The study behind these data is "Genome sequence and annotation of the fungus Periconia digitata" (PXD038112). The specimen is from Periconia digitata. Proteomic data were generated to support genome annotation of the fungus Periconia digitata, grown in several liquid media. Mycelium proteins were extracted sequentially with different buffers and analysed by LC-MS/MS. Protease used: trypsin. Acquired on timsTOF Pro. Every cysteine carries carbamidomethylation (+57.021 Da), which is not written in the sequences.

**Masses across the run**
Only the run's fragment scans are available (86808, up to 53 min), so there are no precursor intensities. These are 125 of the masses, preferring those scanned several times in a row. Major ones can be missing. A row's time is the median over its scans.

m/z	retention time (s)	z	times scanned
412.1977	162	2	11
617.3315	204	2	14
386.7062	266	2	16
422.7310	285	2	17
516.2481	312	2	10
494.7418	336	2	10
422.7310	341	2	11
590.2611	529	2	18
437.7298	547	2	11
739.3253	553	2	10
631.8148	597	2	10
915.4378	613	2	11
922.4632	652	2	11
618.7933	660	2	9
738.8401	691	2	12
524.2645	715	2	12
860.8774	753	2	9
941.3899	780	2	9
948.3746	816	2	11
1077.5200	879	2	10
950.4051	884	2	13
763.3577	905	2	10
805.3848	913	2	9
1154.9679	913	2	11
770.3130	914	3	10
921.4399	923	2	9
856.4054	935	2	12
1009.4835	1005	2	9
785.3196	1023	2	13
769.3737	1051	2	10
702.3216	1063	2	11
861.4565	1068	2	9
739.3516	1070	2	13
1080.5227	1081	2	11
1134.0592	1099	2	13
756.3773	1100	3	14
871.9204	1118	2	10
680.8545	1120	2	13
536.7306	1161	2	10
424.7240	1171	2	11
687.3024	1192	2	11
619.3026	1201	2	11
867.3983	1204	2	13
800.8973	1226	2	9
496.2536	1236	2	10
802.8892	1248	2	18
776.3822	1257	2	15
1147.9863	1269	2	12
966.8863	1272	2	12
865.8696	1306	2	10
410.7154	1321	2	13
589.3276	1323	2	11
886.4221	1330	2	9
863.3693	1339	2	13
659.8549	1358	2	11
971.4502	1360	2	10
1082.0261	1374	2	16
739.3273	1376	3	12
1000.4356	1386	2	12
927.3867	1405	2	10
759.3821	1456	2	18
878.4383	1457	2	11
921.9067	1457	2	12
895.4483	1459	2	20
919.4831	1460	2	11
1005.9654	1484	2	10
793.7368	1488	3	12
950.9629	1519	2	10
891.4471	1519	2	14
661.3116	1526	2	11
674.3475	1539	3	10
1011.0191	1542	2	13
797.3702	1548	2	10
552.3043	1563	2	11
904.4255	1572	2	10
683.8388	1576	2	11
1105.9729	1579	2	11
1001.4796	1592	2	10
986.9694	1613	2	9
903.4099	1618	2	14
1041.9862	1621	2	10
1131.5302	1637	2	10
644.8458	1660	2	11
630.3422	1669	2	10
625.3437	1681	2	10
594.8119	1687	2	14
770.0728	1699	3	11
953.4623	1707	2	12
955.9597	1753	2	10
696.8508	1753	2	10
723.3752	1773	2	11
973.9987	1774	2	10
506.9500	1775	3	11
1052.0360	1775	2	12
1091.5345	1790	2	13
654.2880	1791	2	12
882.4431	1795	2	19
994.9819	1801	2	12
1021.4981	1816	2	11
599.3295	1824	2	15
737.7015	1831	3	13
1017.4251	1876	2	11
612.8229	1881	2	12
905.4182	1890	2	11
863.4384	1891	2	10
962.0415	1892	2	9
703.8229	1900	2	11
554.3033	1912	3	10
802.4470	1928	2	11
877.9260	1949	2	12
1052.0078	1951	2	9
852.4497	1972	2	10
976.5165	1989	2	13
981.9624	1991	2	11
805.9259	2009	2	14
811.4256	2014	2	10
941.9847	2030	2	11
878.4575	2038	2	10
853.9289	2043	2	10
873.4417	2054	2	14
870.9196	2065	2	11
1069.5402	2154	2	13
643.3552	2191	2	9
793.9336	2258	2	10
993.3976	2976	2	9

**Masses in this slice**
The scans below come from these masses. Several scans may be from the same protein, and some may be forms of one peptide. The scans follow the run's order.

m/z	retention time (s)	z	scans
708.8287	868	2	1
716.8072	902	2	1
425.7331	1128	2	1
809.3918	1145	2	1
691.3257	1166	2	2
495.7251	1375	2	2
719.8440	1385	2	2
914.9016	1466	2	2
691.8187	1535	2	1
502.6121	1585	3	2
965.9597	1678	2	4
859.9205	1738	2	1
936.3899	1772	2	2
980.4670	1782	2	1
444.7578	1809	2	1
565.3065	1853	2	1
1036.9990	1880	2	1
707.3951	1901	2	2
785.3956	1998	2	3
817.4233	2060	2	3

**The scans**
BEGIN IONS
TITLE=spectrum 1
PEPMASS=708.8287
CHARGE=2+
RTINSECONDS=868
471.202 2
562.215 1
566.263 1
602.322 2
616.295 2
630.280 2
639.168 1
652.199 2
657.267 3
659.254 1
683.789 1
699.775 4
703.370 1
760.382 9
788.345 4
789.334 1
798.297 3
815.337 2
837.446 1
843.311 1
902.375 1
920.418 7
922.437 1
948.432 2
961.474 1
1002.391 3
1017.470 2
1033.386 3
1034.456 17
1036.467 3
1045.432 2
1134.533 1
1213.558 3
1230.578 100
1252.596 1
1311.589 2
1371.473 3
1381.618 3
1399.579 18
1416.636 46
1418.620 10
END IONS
Call: DAPVNCGTGEQLR (confident, 99%)
Source protein: Uncharacterized protein (PDIGIT_LOCUS8521, A0A9W4UGS9)
Annotated peaks:
471.202: int. PVNC
602.322: y5
657.267: b6
703.370: y6
760.382: y7
798.297: b8-17
815.337: b8
920.418: y8
1034.456: y9
1213.558: y11-17
1230.578: y11
1416.636: precursor

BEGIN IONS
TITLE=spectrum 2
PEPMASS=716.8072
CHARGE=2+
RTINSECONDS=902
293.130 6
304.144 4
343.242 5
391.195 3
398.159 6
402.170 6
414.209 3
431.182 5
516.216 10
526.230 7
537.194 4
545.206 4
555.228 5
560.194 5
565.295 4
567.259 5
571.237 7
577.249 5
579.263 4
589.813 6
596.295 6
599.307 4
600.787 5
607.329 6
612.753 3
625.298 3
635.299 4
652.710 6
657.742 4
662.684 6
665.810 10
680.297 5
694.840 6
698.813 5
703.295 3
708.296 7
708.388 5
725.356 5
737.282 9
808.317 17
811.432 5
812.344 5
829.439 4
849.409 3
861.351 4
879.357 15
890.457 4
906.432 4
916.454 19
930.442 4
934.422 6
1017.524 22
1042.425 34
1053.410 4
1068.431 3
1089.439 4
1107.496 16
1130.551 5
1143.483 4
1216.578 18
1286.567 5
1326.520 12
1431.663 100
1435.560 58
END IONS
Call: AGYVYAACETGDR (confident, 99%)
Source protein: DNA damage-binding protein 1 (PDIGIT_LOCUS9390, A0A9W4UHX1)
Annotated peaks:
391.195: b4
431.182: y4-17
571.237: y10^2
577.249: y5
625.298: b6
708.296: precursor-17^2
737.282: y6
808.317: y7
861.351: y8-18
879.357: y8
1042.425: y9
1068.431: b10-18
1143.483: b11
1286.567: y11-18

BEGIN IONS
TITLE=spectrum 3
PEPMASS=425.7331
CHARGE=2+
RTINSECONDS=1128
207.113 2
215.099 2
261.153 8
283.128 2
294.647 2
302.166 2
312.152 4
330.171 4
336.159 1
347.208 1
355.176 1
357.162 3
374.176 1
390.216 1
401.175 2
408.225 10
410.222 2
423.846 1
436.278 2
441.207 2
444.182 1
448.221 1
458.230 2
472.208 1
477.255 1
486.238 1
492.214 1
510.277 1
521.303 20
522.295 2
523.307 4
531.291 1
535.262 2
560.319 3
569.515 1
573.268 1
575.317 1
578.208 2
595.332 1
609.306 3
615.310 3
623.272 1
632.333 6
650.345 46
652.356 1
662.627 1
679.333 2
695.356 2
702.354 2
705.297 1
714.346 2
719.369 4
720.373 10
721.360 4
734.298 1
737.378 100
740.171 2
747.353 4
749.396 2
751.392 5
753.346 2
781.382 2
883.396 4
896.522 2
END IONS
Call: LSELFNK (confident, 99%)
Source protein: Glycerol-3-phosphate dehydrogenase [NAD(+)] (PDIGIT_LOCUS14851, A0A9W4UVE8)
Annotated peaks:
261.153: y2
302.166: a3
312.152: b3-18
408.225: y3
521.303: y4
632.333: y5-18
650.345: y5
719.369: y6-18
737.378: y6

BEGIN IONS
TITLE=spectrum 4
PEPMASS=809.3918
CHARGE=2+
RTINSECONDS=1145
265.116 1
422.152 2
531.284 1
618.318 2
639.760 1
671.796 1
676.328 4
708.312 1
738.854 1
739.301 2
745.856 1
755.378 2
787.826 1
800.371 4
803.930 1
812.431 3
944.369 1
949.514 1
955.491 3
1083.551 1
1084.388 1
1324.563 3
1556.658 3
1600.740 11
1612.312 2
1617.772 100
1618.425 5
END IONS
Call: EYEIQHSISEGVAR (probable, 90%)
Source protein: Vps41 beta-propeller domain-containing protein (PDIGIT_LOCUS12161, A0A9W4XY41)
Annotated peaks:
265.116: a2
422.152: b3
531.284: y5
618.318: y6
955.491: y9
1083.551: y10
1617.772: precursor

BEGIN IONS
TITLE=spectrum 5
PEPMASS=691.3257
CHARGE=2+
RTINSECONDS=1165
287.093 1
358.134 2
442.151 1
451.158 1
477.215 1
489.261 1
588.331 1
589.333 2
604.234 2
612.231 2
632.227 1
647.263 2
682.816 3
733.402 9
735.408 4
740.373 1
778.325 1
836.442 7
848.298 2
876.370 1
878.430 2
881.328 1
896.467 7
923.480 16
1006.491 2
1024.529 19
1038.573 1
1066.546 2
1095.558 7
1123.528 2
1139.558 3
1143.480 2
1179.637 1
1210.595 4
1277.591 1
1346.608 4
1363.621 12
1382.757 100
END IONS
Call: NGDATSTFVVAGDK (confident, 99%)
Source protein: Vps41 beta-propeller domain-containing protein (PDIGIT_LOCUS12161, A0A9W4XY41)
Annotated peaks:
287.093: b3
358.134: b4
442.151: b5-17
489.261: y5
588.331: y6
647.263: b7
682.816: precursor-17^2
735.408: y7
836.442: y8
876.370: b9-17
923.480: y9
1024.529: y10
1095.558: y11
1210.595: y12

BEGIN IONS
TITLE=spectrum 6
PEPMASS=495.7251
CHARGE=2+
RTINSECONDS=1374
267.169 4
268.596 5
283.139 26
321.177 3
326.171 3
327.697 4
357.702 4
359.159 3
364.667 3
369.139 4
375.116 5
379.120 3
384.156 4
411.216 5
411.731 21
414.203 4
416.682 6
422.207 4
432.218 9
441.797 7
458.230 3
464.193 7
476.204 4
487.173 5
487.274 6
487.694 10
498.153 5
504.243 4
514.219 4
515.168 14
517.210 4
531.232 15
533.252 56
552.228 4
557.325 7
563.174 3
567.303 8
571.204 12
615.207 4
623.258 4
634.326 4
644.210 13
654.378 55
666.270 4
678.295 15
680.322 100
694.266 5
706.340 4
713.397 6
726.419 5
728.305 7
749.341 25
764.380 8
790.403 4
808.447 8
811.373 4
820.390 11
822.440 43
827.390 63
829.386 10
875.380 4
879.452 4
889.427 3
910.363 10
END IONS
Call: YFFPDSSK (possible, 55%)
Source protein: Glycerol-3-phosphate dehydrogenase [NAD(+)] (PDIGIT_LOCUS14851, A0A9W4UVE8), if the peptide is right
Annotated peaks:
283.139: a2
321.177: y3
414.203: y7^2
533.252: y5
680.322: y6
827.390: y7

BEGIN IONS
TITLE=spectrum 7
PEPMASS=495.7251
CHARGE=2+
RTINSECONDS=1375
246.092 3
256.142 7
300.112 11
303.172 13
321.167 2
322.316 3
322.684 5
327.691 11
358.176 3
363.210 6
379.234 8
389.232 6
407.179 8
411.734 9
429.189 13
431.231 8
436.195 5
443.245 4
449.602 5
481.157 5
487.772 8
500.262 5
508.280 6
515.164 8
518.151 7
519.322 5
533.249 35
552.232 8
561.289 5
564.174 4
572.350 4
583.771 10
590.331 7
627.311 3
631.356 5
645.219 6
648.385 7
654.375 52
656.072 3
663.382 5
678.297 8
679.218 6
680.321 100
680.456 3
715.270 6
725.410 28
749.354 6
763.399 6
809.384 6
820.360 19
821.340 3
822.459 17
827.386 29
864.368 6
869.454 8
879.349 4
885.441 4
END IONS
Call: YFFPDSSK (possible, 60%)
Source protein: Glycerol-3-phosphate dehydrogenase [NAD(+)] (PDIGIT_LOCUS14851, A0A9W4UVE8), if the peptide is right
Annotated peaks:
303.172: y3-18
533.249: y5
680.321: y6
809.384: y7-18
827.386: y7

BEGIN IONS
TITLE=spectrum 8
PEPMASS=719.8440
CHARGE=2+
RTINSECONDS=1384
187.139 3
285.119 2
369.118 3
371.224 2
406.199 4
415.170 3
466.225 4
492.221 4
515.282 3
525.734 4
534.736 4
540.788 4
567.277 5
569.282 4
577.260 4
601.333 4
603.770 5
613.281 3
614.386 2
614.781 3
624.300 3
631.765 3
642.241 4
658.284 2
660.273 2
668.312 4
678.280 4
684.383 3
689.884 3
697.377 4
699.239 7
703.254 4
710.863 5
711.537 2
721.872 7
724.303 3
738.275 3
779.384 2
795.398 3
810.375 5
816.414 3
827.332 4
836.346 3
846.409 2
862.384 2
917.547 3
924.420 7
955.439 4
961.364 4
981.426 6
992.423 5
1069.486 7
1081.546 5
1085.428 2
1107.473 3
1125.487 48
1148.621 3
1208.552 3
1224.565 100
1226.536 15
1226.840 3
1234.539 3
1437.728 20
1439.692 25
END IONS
Call: TIVGSGNWGTTMSK (confident, 99%)
Source protein: Glycerol-3-phosphate dehydrogenase [NAD(+)] (PDIGIT_LOCUS14851, A0A9W4UVE8)
Annotated peaks:
187.139: a2
371.224: b4
415.170: int. GNWG
466.225: y4
515.282: b6
525.734: y10-18^2
534.736: y10^2
567.277: y5
603.770: y12-18^2
624.300: y6
810.375: y7
924.420: y8
955.439: b10-18
981.426: y9
1107.473: y11-18
1125.487: y11
1224.565: y12

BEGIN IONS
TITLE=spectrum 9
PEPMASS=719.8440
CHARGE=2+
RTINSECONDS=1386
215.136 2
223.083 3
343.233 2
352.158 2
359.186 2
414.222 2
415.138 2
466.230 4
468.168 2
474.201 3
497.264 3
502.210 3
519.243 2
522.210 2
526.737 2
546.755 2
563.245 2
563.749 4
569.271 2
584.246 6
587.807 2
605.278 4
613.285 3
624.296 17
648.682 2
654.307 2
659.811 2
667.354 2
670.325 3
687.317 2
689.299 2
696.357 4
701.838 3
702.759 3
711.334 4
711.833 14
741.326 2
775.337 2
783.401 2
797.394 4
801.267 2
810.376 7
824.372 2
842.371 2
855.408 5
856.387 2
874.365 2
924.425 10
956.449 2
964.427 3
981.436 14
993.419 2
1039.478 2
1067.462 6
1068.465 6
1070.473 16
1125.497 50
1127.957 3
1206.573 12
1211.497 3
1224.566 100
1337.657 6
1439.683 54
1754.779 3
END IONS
The same precursor as scan 8 and at about the same time. Recurring here: scan 8's y4, y6, y7, y8, y9, y11 and y12.
Call: TIVGSGNWGTTMSK (confident, 99%)
Source protein: Glycerol-3-phosphate dehydrogenase [NAD(+)] (PDIGIT_LOCUS14851, A0A9W4UVE8)
Annotated peaks:
215.136: b2
466.230: y4
497.264: b6-18
563.245: y11^2
624.296: y6
711.334: precursor-17^2
797.394: b8-18
810.376: y7
855.408: b9-17
924.425: y8
956.449: b10-17
964.427: y9-17
981.436: y9
1068.465: y10
1125.497: y11
1206.573: y12-18
1224.566: y12
1337.657: y13

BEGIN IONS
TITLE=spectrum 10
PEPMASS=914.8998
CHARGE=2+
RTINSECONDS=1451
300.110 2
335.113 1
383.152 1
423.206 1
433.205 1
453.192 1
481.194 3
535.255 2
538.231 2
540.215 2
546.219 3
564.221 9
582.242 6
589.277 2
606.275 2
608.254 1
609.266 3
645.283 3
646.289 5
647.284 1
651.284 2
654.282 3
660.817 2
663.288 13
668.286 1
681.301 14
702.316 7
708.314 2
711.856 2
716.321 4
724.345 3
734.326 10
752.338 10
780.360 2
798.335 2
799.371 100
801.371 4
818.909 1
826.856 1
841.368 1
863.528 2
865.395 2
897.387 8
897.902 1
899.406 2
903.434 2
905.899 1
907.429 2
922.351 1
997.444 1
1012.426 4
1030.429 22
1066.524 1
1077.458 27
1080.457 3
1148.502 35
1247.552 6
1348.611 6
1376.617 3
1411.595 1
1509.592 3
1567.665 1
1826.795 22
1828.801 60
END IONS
Call: YSETTVAYDPPPMDSR (probable, 90%)
Source protein: Glycerol-3-phosphate dehydrogenase [NAD(+)] (PDIGIT_LOCUS14851, A0A9W4UVE8)
Annotated peaks:
423.206: int. PPPM
453.192: a4
481.194: b4
538.231: int. PPPMD
564.221: b5-18
582.242: b5
663.288: b6-18
681.301: b6
702.316: y6
716.321: y13-18^2
724.345: a7
734.326: b7-18
752.338: b7
799.371: y7
897.387: b8-18
905.899: precursor-18^2
1012.426: b9-18
1030.429: b9
1077.458: y9
1148.502: y10
1247.552: y11
1348.611: y12
1567.665: b14
1828.801: precursor

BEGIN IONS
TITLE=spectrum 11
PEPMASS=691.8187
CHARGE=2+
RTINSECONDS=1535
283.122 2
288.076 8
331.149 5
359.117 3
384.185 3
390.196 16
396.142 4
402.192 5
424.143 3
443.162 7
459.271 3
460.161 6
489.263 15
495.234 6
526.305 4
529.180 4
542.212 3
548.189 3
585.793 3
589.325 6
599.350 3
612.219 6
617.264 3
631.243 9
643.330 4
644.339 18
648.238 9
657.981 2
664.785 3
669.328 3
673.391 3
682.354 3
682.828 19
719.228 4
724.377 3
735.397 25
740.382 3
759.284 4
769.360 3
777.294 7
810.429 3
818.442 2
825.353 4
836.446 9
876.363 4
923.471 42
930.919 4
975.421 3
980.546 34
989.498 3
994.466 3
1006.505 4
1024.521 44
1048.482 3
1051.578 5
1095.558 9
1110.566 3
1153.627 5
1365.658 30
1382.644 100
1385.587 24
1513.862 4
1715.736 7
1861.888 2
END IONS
Compared with scan 5, this peptide measures about 0.99 Da heavier. The peaks in common include scan 5's y5, y7, y8, y9, y10 and y11. Shifted by that mass: that scan's b3 to 288.076, b4 to 359.117, b7 to 648.238.
Call: N(+0.98)GDATSTFVVAGDK (confident, 98%)
Source protein: Vps41 beta-propeller domain-containing protein (PDIGIT_LOCUS12161, A0A9W4XY41)
Annotated peaks:
288.076: b3
359.117: b4
390.196: y4
460.161: b5
489.263: y5
529.180: b6-18
648.238: b7
735.397: y7
777.294: b8-18
818.442: y8-18
836.446: y8
876.363: b9-18
923.471: y9
975.421: b10-18
1006.505: y10-18
1024.521: y10
1095.558: y11

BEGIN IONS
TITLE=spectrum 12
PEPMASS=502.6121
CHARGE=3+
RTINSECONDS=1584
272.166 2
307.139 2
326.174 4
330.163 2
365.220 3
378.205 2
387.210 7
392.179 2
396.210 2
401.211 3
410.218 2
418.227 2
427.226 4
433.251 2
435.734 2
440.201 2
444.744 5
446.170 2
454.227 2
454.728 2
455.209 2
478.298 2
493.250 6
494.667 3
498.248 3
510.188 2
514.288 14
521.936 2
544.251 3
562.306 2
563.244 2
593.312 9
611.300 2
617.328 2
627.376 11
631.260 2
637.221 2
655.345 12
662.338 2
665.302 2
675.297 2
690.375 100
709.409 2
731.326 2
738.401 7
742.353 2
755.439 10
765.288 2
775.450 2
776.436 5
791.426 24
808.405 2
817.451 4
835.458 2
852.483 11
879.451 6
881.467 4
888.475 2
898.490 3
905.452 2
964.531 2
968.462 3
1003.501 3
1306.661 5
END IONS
Call: AKPEDIPQLIEPR (probable, 90%)
Source protein: Glycerol-3-phosphate dehydrogenase [NAD(+)] (PDIGIT_LOCUS14851, A0A9W4UVE8)
Annotated peaks:
272.166: y2
401.211: y3
514.288: y4
627.376: y5
738.401: y6-17
755.439: y6
835.458: y7-17
852.483: y7
879.451: b8

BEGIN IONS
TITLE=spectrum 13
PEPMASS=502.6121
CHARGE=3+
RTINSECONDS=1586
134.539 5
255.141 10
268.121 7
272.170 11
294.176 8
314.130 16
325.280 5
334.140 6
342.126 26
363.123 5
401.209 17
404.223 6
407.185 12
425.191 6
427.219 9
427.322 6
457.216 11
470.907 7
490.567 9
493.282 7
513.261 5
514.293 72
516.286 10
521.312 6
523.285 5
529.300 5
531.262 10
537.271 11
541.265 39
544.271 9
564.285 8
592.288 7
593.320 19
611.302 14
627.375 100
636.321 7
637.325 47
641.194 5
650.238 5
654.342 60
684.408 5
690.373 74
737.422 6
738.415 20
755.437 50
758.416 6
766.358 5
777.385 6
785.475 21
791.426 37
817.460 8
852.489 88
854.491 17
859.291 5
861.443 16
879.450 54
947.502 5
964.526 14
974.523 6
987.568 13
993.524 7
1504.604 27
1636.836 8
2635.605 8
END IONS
Same precursor as scan 12 and at about the same time. Shared peaks include scan 12's b8, y2, y3, y4, y5, y6 and y7.
Call: AKPEDIPQLIEPR (confident, 99%)
Source protein: Glycerol-3-phosphate dehydrogenase [NAD(+)] (PDIGIT_LOCUS14851, A0A9W4UVE8)
Annotated peaks:
255.141: y2-17
272.170: y2
342.126: int. PED
401.209: y3
513.261: a5
514.293: y4
541.265: b5
627.375: y5
654.342: b6
737.422: y6-18
738.415: y6-17
755.437: y6
852.489: y7
861.443: b8-18
879.450: b8
974.523: b9-18

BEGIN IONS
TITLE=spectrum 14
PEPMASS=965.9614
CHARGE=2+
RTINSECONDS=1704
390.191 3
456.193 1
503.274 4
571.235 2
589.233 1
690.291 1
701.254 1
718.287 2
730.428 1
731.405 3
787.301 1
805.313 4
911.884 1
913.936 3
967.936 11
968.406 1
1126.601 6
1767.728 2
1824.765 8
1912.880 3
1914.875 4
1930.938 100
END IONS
Call: VSEASDESPEGLNLIQDK (possible, 60%)
Source protein: DNA damage-binding protein 1 (PDIGIT_LOCUS9390, A0A9W4UHX1), if the peptide is right
Annotated peaks:
390.191: y3
503.274: y4
571.235: b6-18
589.233: b6
690.291: a7
718.287: b7
787.301: b8-18
805.313: b8
1126.601: y10

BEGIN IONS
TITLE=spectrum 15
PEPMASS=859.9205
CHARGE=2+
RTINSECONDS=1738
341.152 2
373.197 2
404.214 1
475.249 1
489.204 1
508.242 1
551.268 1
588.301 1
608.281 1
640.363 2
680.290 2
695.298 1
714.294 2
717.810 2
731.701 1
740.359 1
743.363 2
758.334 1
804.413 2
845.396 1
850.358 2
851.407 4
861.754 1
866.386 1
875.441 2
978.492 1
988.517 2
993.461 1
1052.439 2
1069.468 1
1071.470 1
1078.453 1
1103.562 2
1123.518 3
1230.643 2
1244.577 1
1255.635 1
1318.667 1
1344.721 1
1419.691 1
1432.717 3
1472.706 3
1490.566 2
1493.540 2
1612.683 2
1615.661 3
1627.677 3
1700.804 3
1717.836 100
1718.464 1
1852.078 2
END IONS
Call: CGALSGANIASEIAQEK (probable, 85%)
Source protein: Glycerol-3-phosphate dehydrogenase [NAD(+)] (PDIGIT_LOCUS14851, A0A9W4UVE8)
Annotated peaks:
404.214: y3
475.249: y4
489.204: b5
714.294: b8-17
804.413: y7
851.407: precursor-17^2
875.441: y8
988.517: y9
1230.643: y12
1244.577: b13

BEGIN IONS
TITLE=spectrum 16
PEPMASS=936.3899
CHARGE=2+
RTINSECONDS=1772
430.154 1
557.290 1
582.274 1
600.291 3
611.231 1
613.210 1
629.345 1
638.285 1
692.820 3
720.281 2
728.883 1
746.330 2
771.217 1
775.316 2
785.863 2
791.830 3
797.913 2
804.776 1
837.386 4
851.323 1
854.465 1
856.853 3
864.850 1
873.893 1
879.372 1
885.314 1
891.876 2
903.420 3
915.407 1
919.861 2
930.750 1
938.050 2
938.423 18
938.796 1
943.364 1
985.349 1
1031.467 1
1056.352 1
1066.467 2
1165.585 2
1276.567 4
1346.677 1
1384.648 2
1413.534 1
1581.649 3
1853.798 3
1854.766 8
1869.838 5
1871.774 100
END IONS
Call: unassigned

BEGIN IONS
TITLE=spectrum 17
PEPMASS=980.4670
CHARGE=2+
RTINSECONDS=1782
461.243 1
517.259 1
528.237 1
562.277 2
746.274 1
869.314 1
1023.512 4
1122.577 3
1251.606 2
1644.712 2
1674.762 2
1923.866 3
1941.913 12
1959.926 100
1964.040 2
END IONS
Call: QGTSTAYEVNSFLTQEGK (probable, 90%)
Source protein: Glycerol-3-phosphate dehydrogenase [NAD(+)] (PDIGIT_LOCUS14851, A0A9W4UVE8)
Annotated peaks:
461.243: y4
528.237: b6-18
562.277: y5
1023.512: y9
1122.577: y10
1251.606: y11
1959.926: precursor

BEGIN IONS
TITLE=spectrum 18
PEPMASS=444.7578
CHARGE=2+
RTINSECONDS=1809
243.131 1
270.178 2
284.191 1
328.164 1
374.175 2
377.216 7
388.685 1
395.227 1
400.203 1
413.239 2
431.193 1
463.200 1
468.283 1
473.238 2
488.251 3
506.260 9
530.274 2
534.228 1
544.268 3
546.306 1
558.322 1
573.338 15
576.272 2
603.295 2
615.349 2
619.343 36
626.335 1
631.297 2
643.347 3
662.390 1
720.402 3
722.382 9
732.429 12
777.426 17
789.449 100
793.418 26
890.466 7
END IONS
Call: VGILEMVK (confident, 99%)
Source protein: Glycerol-3-phosphate dehydrogenase [NAD(+)] (PDIGIT_LOCUS14851, A0A9W4UVE8)
Annotated peaks:
243.131: int. LE
270.178: b3
377.216: y3
395.227: y7^2
413.239: int. GILE
473.238: int. LEMV
488.251: y4-18
506.260: y4
615.349: a6
619.343: y5
643.347: b6
732.429: y6
789.449: y7

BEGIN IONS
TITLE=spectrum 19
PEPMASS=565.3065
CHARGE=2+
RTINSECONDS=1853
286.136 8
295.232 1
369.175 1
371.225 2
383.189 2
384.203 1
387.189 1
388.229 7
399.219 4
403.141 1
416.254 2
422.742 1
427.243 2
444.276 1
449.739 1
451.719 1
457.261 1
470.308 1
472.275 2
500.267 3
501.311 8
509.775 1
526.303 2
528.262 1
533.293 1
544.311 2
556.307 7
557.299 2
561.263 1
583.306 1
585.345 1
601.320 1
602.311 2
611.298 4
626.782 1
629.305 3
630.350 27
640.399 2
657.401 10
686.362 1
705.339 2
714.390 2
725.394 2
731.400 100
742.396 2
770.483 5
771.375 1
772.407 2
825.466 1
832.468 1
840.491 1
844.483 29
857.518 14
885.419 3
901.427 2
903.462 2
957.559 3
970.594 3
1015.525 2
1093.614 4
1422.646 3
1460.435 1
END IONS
Call: GDLITEIGVGR (confident, 99%)
Source protein: peptidylprolyl isomerase (PDIGIT_LOCUS10654, A0A9W4UMF2)
Annotated peaks:
286.136: b3
371.225: a4
388.229: y4
399.219: b4
422.742: y8^2
457.261: int. LITE
472.275: a5
500.267: b5
501.311: y5
556.307: precursor-18^2
611.298: b6-18
629.305: b6
630.350: y6
731.400: y7
742.396: b7
844.483: y8
957.559: y9

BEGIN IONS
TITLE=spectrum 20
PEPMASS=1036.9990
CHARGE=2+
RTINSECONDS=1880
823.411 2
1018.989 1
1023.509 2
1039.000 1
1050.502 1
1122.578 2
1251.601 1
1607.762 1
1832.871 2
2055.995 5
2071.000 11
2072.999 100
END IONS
Call: LQGTSTAYEVNSFLTQEGK (possible, 60%)
Source protein: Glycerol-3-phosphate dehydrogenase [NAD(+)] (PDIGIT_LOCUS14851, A0A9W4UVE8), if the peptide is right
Annotated peaks:
1023.509: y9
1050.502: b10
1122.578: y10
1251.601: b12

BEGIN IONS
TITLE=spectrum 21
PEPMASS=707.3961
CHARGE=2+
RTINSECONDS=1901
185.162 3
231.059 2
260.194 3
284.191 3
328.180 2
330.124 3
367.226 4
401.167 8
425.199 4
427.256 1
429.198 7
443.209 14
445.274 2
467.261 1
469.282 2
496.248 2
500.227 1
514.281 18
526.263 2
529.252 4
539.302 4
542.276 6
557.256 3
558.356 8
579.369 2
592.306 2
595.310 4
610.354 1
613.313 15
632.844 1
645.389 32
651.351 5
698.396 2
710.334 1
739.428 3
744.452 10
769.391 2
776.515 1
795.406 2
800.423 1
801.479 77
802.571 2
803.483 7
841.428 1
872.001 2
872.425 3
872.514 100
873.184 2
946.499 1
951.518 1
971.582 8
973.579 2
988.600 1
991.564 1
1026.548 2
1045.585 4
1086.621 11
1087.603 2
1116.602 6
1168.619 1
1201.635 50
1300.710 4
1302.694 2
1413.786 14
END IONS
Call: IVDDVAGVSLGGALK (confident, 99%)
Source protein: Glycerol-3-phosphate dehydrogenase [NAD(+)] (PDIGIT_LOCUS14851, A0A9W4UVE8)
Annotated peaks:
185.162: a2
231.059: int. DD
260.194: y2
328.180: b3
401.167: int. DDVA
425.199: b4-18
429.198: int. VDDV
443.209: b4
445.274: y5
514.281: a5
542.276: b5
558.356: y6
592.306: y13-18^2
595.310: b6-18
613.313: b6
645.389: y7
698.396: precursor-18^2
744.452: y8
769.391: b8
801.479: y9
872.514: y10
951.518: b10-18
971.582: y11
1026.548: b11
1086.621: y12
1201.635: y13
1300.710: y14
1413.786: precursor

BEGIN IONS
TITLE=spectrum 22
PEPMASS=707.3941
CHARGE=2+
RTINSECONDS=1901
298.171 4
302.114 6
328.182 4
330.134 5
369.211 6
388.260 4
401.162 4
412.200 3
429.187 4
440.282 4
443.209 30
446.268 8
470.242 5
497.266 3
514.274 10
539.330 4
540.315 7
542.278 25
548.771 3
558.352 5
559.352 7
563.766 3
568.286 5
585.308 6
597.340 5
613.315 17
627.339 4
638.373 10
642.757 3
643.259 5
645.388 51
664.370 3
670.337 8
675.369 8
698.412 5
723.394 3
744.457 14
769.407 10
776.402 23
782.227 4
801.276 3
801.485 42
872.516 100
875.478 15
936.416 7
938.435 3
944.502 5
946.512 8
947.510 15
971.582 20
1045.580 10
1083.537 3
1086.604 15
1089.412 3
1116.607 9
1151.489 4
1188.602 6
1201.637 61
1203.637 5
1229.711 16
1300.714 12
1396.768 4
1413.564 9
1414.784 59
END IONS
Same precursor as scan 21 and at about the same time. Recurring here: scan 21's y7, y8, y9, y10, y11, y12, y13 and y14.
Call: IVDDVAGVSLGGALK (confident, 99%)
Source protein: Glycerol-3-phosphate dehydrogenase [NAD(+)] (PDIGIT_LOCUS14851, A0A9W4UVE8)
Annotated peaks:
328.182: b3
388.260: y4
401.162: int. DDVA
443.209: b4
542.278: b5
558.352: y6
613.315: b6
645.388: y7
670.337: b7
744.457: y8
769.407: b8
801.485: y9
872.516: y10
971.582: y11
1086.604: y12
1201.637: y13
1300.714: y14
Looks chimeric with: SPIAVAVTLQQMR, charge 2, m/z 707.39; its peaks: b4 369.211, y6 776.402, y8 946.512, y9 1045.580, y10 1116.607

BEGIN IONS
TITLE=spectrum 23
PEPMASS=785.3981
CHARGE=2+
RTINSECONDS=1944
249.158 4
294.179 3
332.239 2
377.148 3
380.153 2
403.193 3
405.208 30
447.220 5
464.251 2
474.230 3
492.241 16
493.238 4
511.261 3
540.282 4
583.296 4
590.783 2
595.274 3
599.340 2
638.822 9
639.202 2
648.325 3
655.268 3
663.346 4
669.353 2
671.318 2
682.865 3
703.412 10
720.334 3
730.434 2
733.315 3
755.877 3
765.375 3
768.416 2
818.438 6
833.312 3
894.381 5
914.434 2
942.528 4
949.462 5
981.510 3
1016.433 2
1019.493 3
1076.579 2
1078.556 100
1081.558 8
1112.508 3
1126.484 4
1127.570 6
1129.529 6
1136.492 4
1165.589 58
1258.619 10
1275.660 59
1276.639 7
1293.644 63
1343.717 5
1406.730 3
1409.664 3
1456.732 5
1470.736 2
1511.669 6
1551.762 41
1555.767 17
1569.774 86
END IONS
Call: YIQSPYDCVLAIK (confident, 99%)
Source protein: Vps41 beta-propeller domain-containing protein (PDIGIT_LOCUS12161, A0A9W4XY41)
Annotated peaks:
249.158: a2
405.208: b3
464.251: a4
474.230: b4-18
492.241: b4
583.296: y10^2
638.822: y11-17^2
703.412: y6
818.438: y7
981.510: y8
1078.556: y9
1126.484: b9
1165.589: y10
1293.644: y11
1406.730: y12

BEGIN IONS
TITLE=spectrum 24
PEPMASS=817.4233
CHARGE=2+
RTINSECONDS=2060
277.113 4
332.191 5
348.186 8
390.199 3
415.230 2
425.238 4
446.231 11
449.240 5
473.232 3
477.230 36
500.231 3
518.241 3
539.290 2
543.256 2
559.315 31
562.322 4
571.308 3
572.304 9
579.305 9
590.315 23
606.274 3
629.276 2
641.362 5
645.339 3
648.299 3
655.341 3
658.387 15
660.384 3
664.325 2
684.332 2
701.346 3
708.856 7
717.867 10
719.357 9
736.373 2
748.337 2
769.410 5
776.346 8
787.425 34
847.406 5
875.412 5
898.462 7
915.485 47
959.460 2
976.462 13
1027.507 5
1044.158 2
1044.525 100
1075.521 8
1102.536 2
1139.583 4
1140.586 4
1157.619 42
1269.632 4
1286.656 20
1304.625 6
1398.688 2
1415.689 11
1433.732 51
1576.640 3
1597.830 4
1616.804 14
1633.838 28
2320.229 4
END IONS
Call: TVFEIEQEVLNGQK (confident, 99%)
Source protein: Glycerol-3-phosphate dehydrogenase [NAD(+)] (PDIGIT_LOCUS14851, A0A9W4UVE8)
Annotated peaks:
332.191: y3
348.186: b3
390.199: int. FEI
446.231: y4
449.240: y8-18^2
477.230: b4
500.231: int. EIEQ
559.315: y5
562.322: a5
572.304: b5-18
579.305: y10^2
590.315: b5
641.362: y6-17
658.387: y6
701.346: b6-18
708.856: y12-17^2
719.357: b6
769.410: y7-18
787.425: y7
847.406: b7
898.462: y8-17
915.485: y8
976.462: b8
1027.507: y9-17
1044.525: y9
1075.521: b9
1139.583: y10-18
1140.586: y10-17
1157.619: y10
1269.632: y11-17
1286.656: y11
1415.689: y12-18
1433.732: y12
1633.838: precursor

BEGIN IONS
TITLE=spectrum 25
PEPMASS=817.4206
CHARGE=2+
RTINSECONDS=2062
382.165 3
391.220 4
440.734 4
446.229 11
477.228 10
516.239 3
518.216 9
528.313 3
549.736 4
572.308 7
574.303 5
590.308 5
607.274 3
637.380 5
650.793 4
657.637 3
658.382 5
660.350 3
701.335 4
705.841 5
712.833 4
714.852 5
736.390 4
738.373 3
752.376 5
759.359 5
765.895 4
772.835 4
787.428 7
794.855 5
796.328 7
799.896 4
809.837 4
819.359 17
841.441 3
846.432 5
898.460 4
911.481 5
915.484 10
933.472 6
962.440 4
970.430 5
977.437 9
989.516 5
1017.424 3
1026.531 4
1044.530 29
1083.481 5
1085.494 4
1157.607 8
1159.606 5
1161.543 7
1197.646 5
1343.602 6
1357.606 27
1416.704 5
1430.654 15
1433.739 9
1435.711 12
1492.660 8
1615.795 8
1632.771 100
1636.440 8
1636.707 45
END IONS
The same precursor as scan 24 and at about the same time. Shared peaks include scan 24's b5, y4, y6, y7, y8, y9, y10 and y12.
Call: TVFEIEQEVLNGQK (confident, 99%)
Source protein: Glycerol-3-phosphate dehydrogenase [NAD(+)] (PDIGIT_LOCUS14851, A0A9W4UVE8)
Annotated peaks:
446.229: y4
477.228: b4
572.308: b5-18
590.308: b5
658.382: y6
701.335: b6-18
787.428: y7
898.460: y8-17
915.484: y8
1026.531: y9-18
1044.530: y9
1157.607: y10
1416.704: y12-17
1433.739: y12

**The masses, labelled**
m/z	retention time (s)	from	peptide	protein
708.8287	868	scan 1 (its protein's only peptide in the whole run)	DAPVNCGTGEQLR	Uncharacterized protein (A0A9W4UGS9) (rests on one peptide)
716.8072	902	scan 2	AGYVYAACETGDR	DNA damage-binding protein 1 (A0A9W4UHX1)
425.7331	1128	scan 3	LSELFNK	Glycerol-3-phosphate dehydrogenase [NAD(+)] (A0A9W4UVE8)
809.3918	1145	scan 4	EYEIQHSISEGVAR	Vps41 beta-propeller domain-containing protein (A0A9W4XY41)
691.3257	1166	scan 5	NGDATSTFVVAGDK	Vps41 beta-propeller domain-containing protein (A0A9W4XY41)
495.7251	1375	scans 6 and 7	YFFPDSSK (uncertain)	Glycerol-3-phosphate dehydrogenase [NAD(+)] (A0A9W4UVE8), if the peptide is right
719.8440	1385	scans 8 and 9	TIVGSGNWGTTMSK	Glycerol-3-phosphate dehydrogenase [NAD(+)] (A0A9W4UVE8)
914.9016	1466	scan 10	YSETTVAYDPPPMDSR	Glycerol-3-phosphate dehydrogenase [NAD(+)] (A0A9W4UVE8)
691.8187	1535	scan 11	N(+0.98)GDATSTFVVAGDK	Vps41 beta-propeller domain-containing protein (A0A9W4XY41)
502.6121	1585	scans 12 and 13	AKPEDIPQLIEPR	Glycerol-3-phosphate dehydrogenase [NAD(+)] (A0A9W4UVE8)
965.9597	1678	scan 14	VSEASDESPEGLNLIQDK (uncertain)	DNA damage-binding protein 1 (A0A9W4UHX1), if the peptide is right
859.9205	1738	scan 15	CGALSGANIASEIAQEK	Glycerol-3-phosphate dehydrogenase [NAD(+)] (A0A9W4UVE8)
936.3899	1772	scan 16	not assigned	-
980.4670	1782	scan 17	QGTSTAYEVNSFLTQEGK	Glycerol-3-phosphate dehydrogenase [NAD(+)] (A0A9W4UVE8)
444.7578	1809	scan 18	VGILEMVK	Glycerol-3-phosphate dehydrogenase [NAD(+)] (A0A9W4UVE8)
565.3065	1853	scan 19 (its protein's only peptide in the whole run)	GDLITEIGVGR	peptidylprolyl isomerase (A0A9W4UMF2) (rests on one peptide)
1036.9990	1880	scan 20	LQGTSTAYEVNSFLTQEGK (uncertain)	Glycerol-3-phosphate dehydrogenase [NAD(+)] (A0A9W4UVE8), if the peptide is right
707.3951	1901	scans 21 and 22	IVDDVAGVSLGGALK	Glycerol-3-phosphate dehydrogenase [NAD(+)] (A0A9W4UVE8)
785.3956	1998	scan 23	YIQSPYDCVLAIK	Vps41 beta-propeller domain-containing protein (A0A9W4XY41)
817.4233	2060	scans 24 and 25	TVFEIEQEVLNGQK	Glycerol-3-phosphate dehydrogenase [NAD(+)] (A0A9W4UVE8)

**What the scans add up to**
- Scans 3, 8, 9, 10, 12, 13, 15, 17, 18, 21, 22, 24 and 25: 9 peptides of Glycerol-3-phosphate dehydrogenase [NAD(+)] (PDIGIT_LOCUS14851, A0A9W4UVE8). These scans cover residues 13-26, 74-80, 168-200, 258-272, 298-305, 352-365, 367-384 and 402-414 of its 415 residues. Scans 6, 7 and 20 may belong here too.
- Scans 4, 5, 11 and 23: 3 peptides of Vps41 beta-propeller domain-containing protein (PDIGIT_LOCUS12161, A0A9W4XY41). These scans cover residues 83-96, 620-632 and 1129-1142 of its 1363 residues.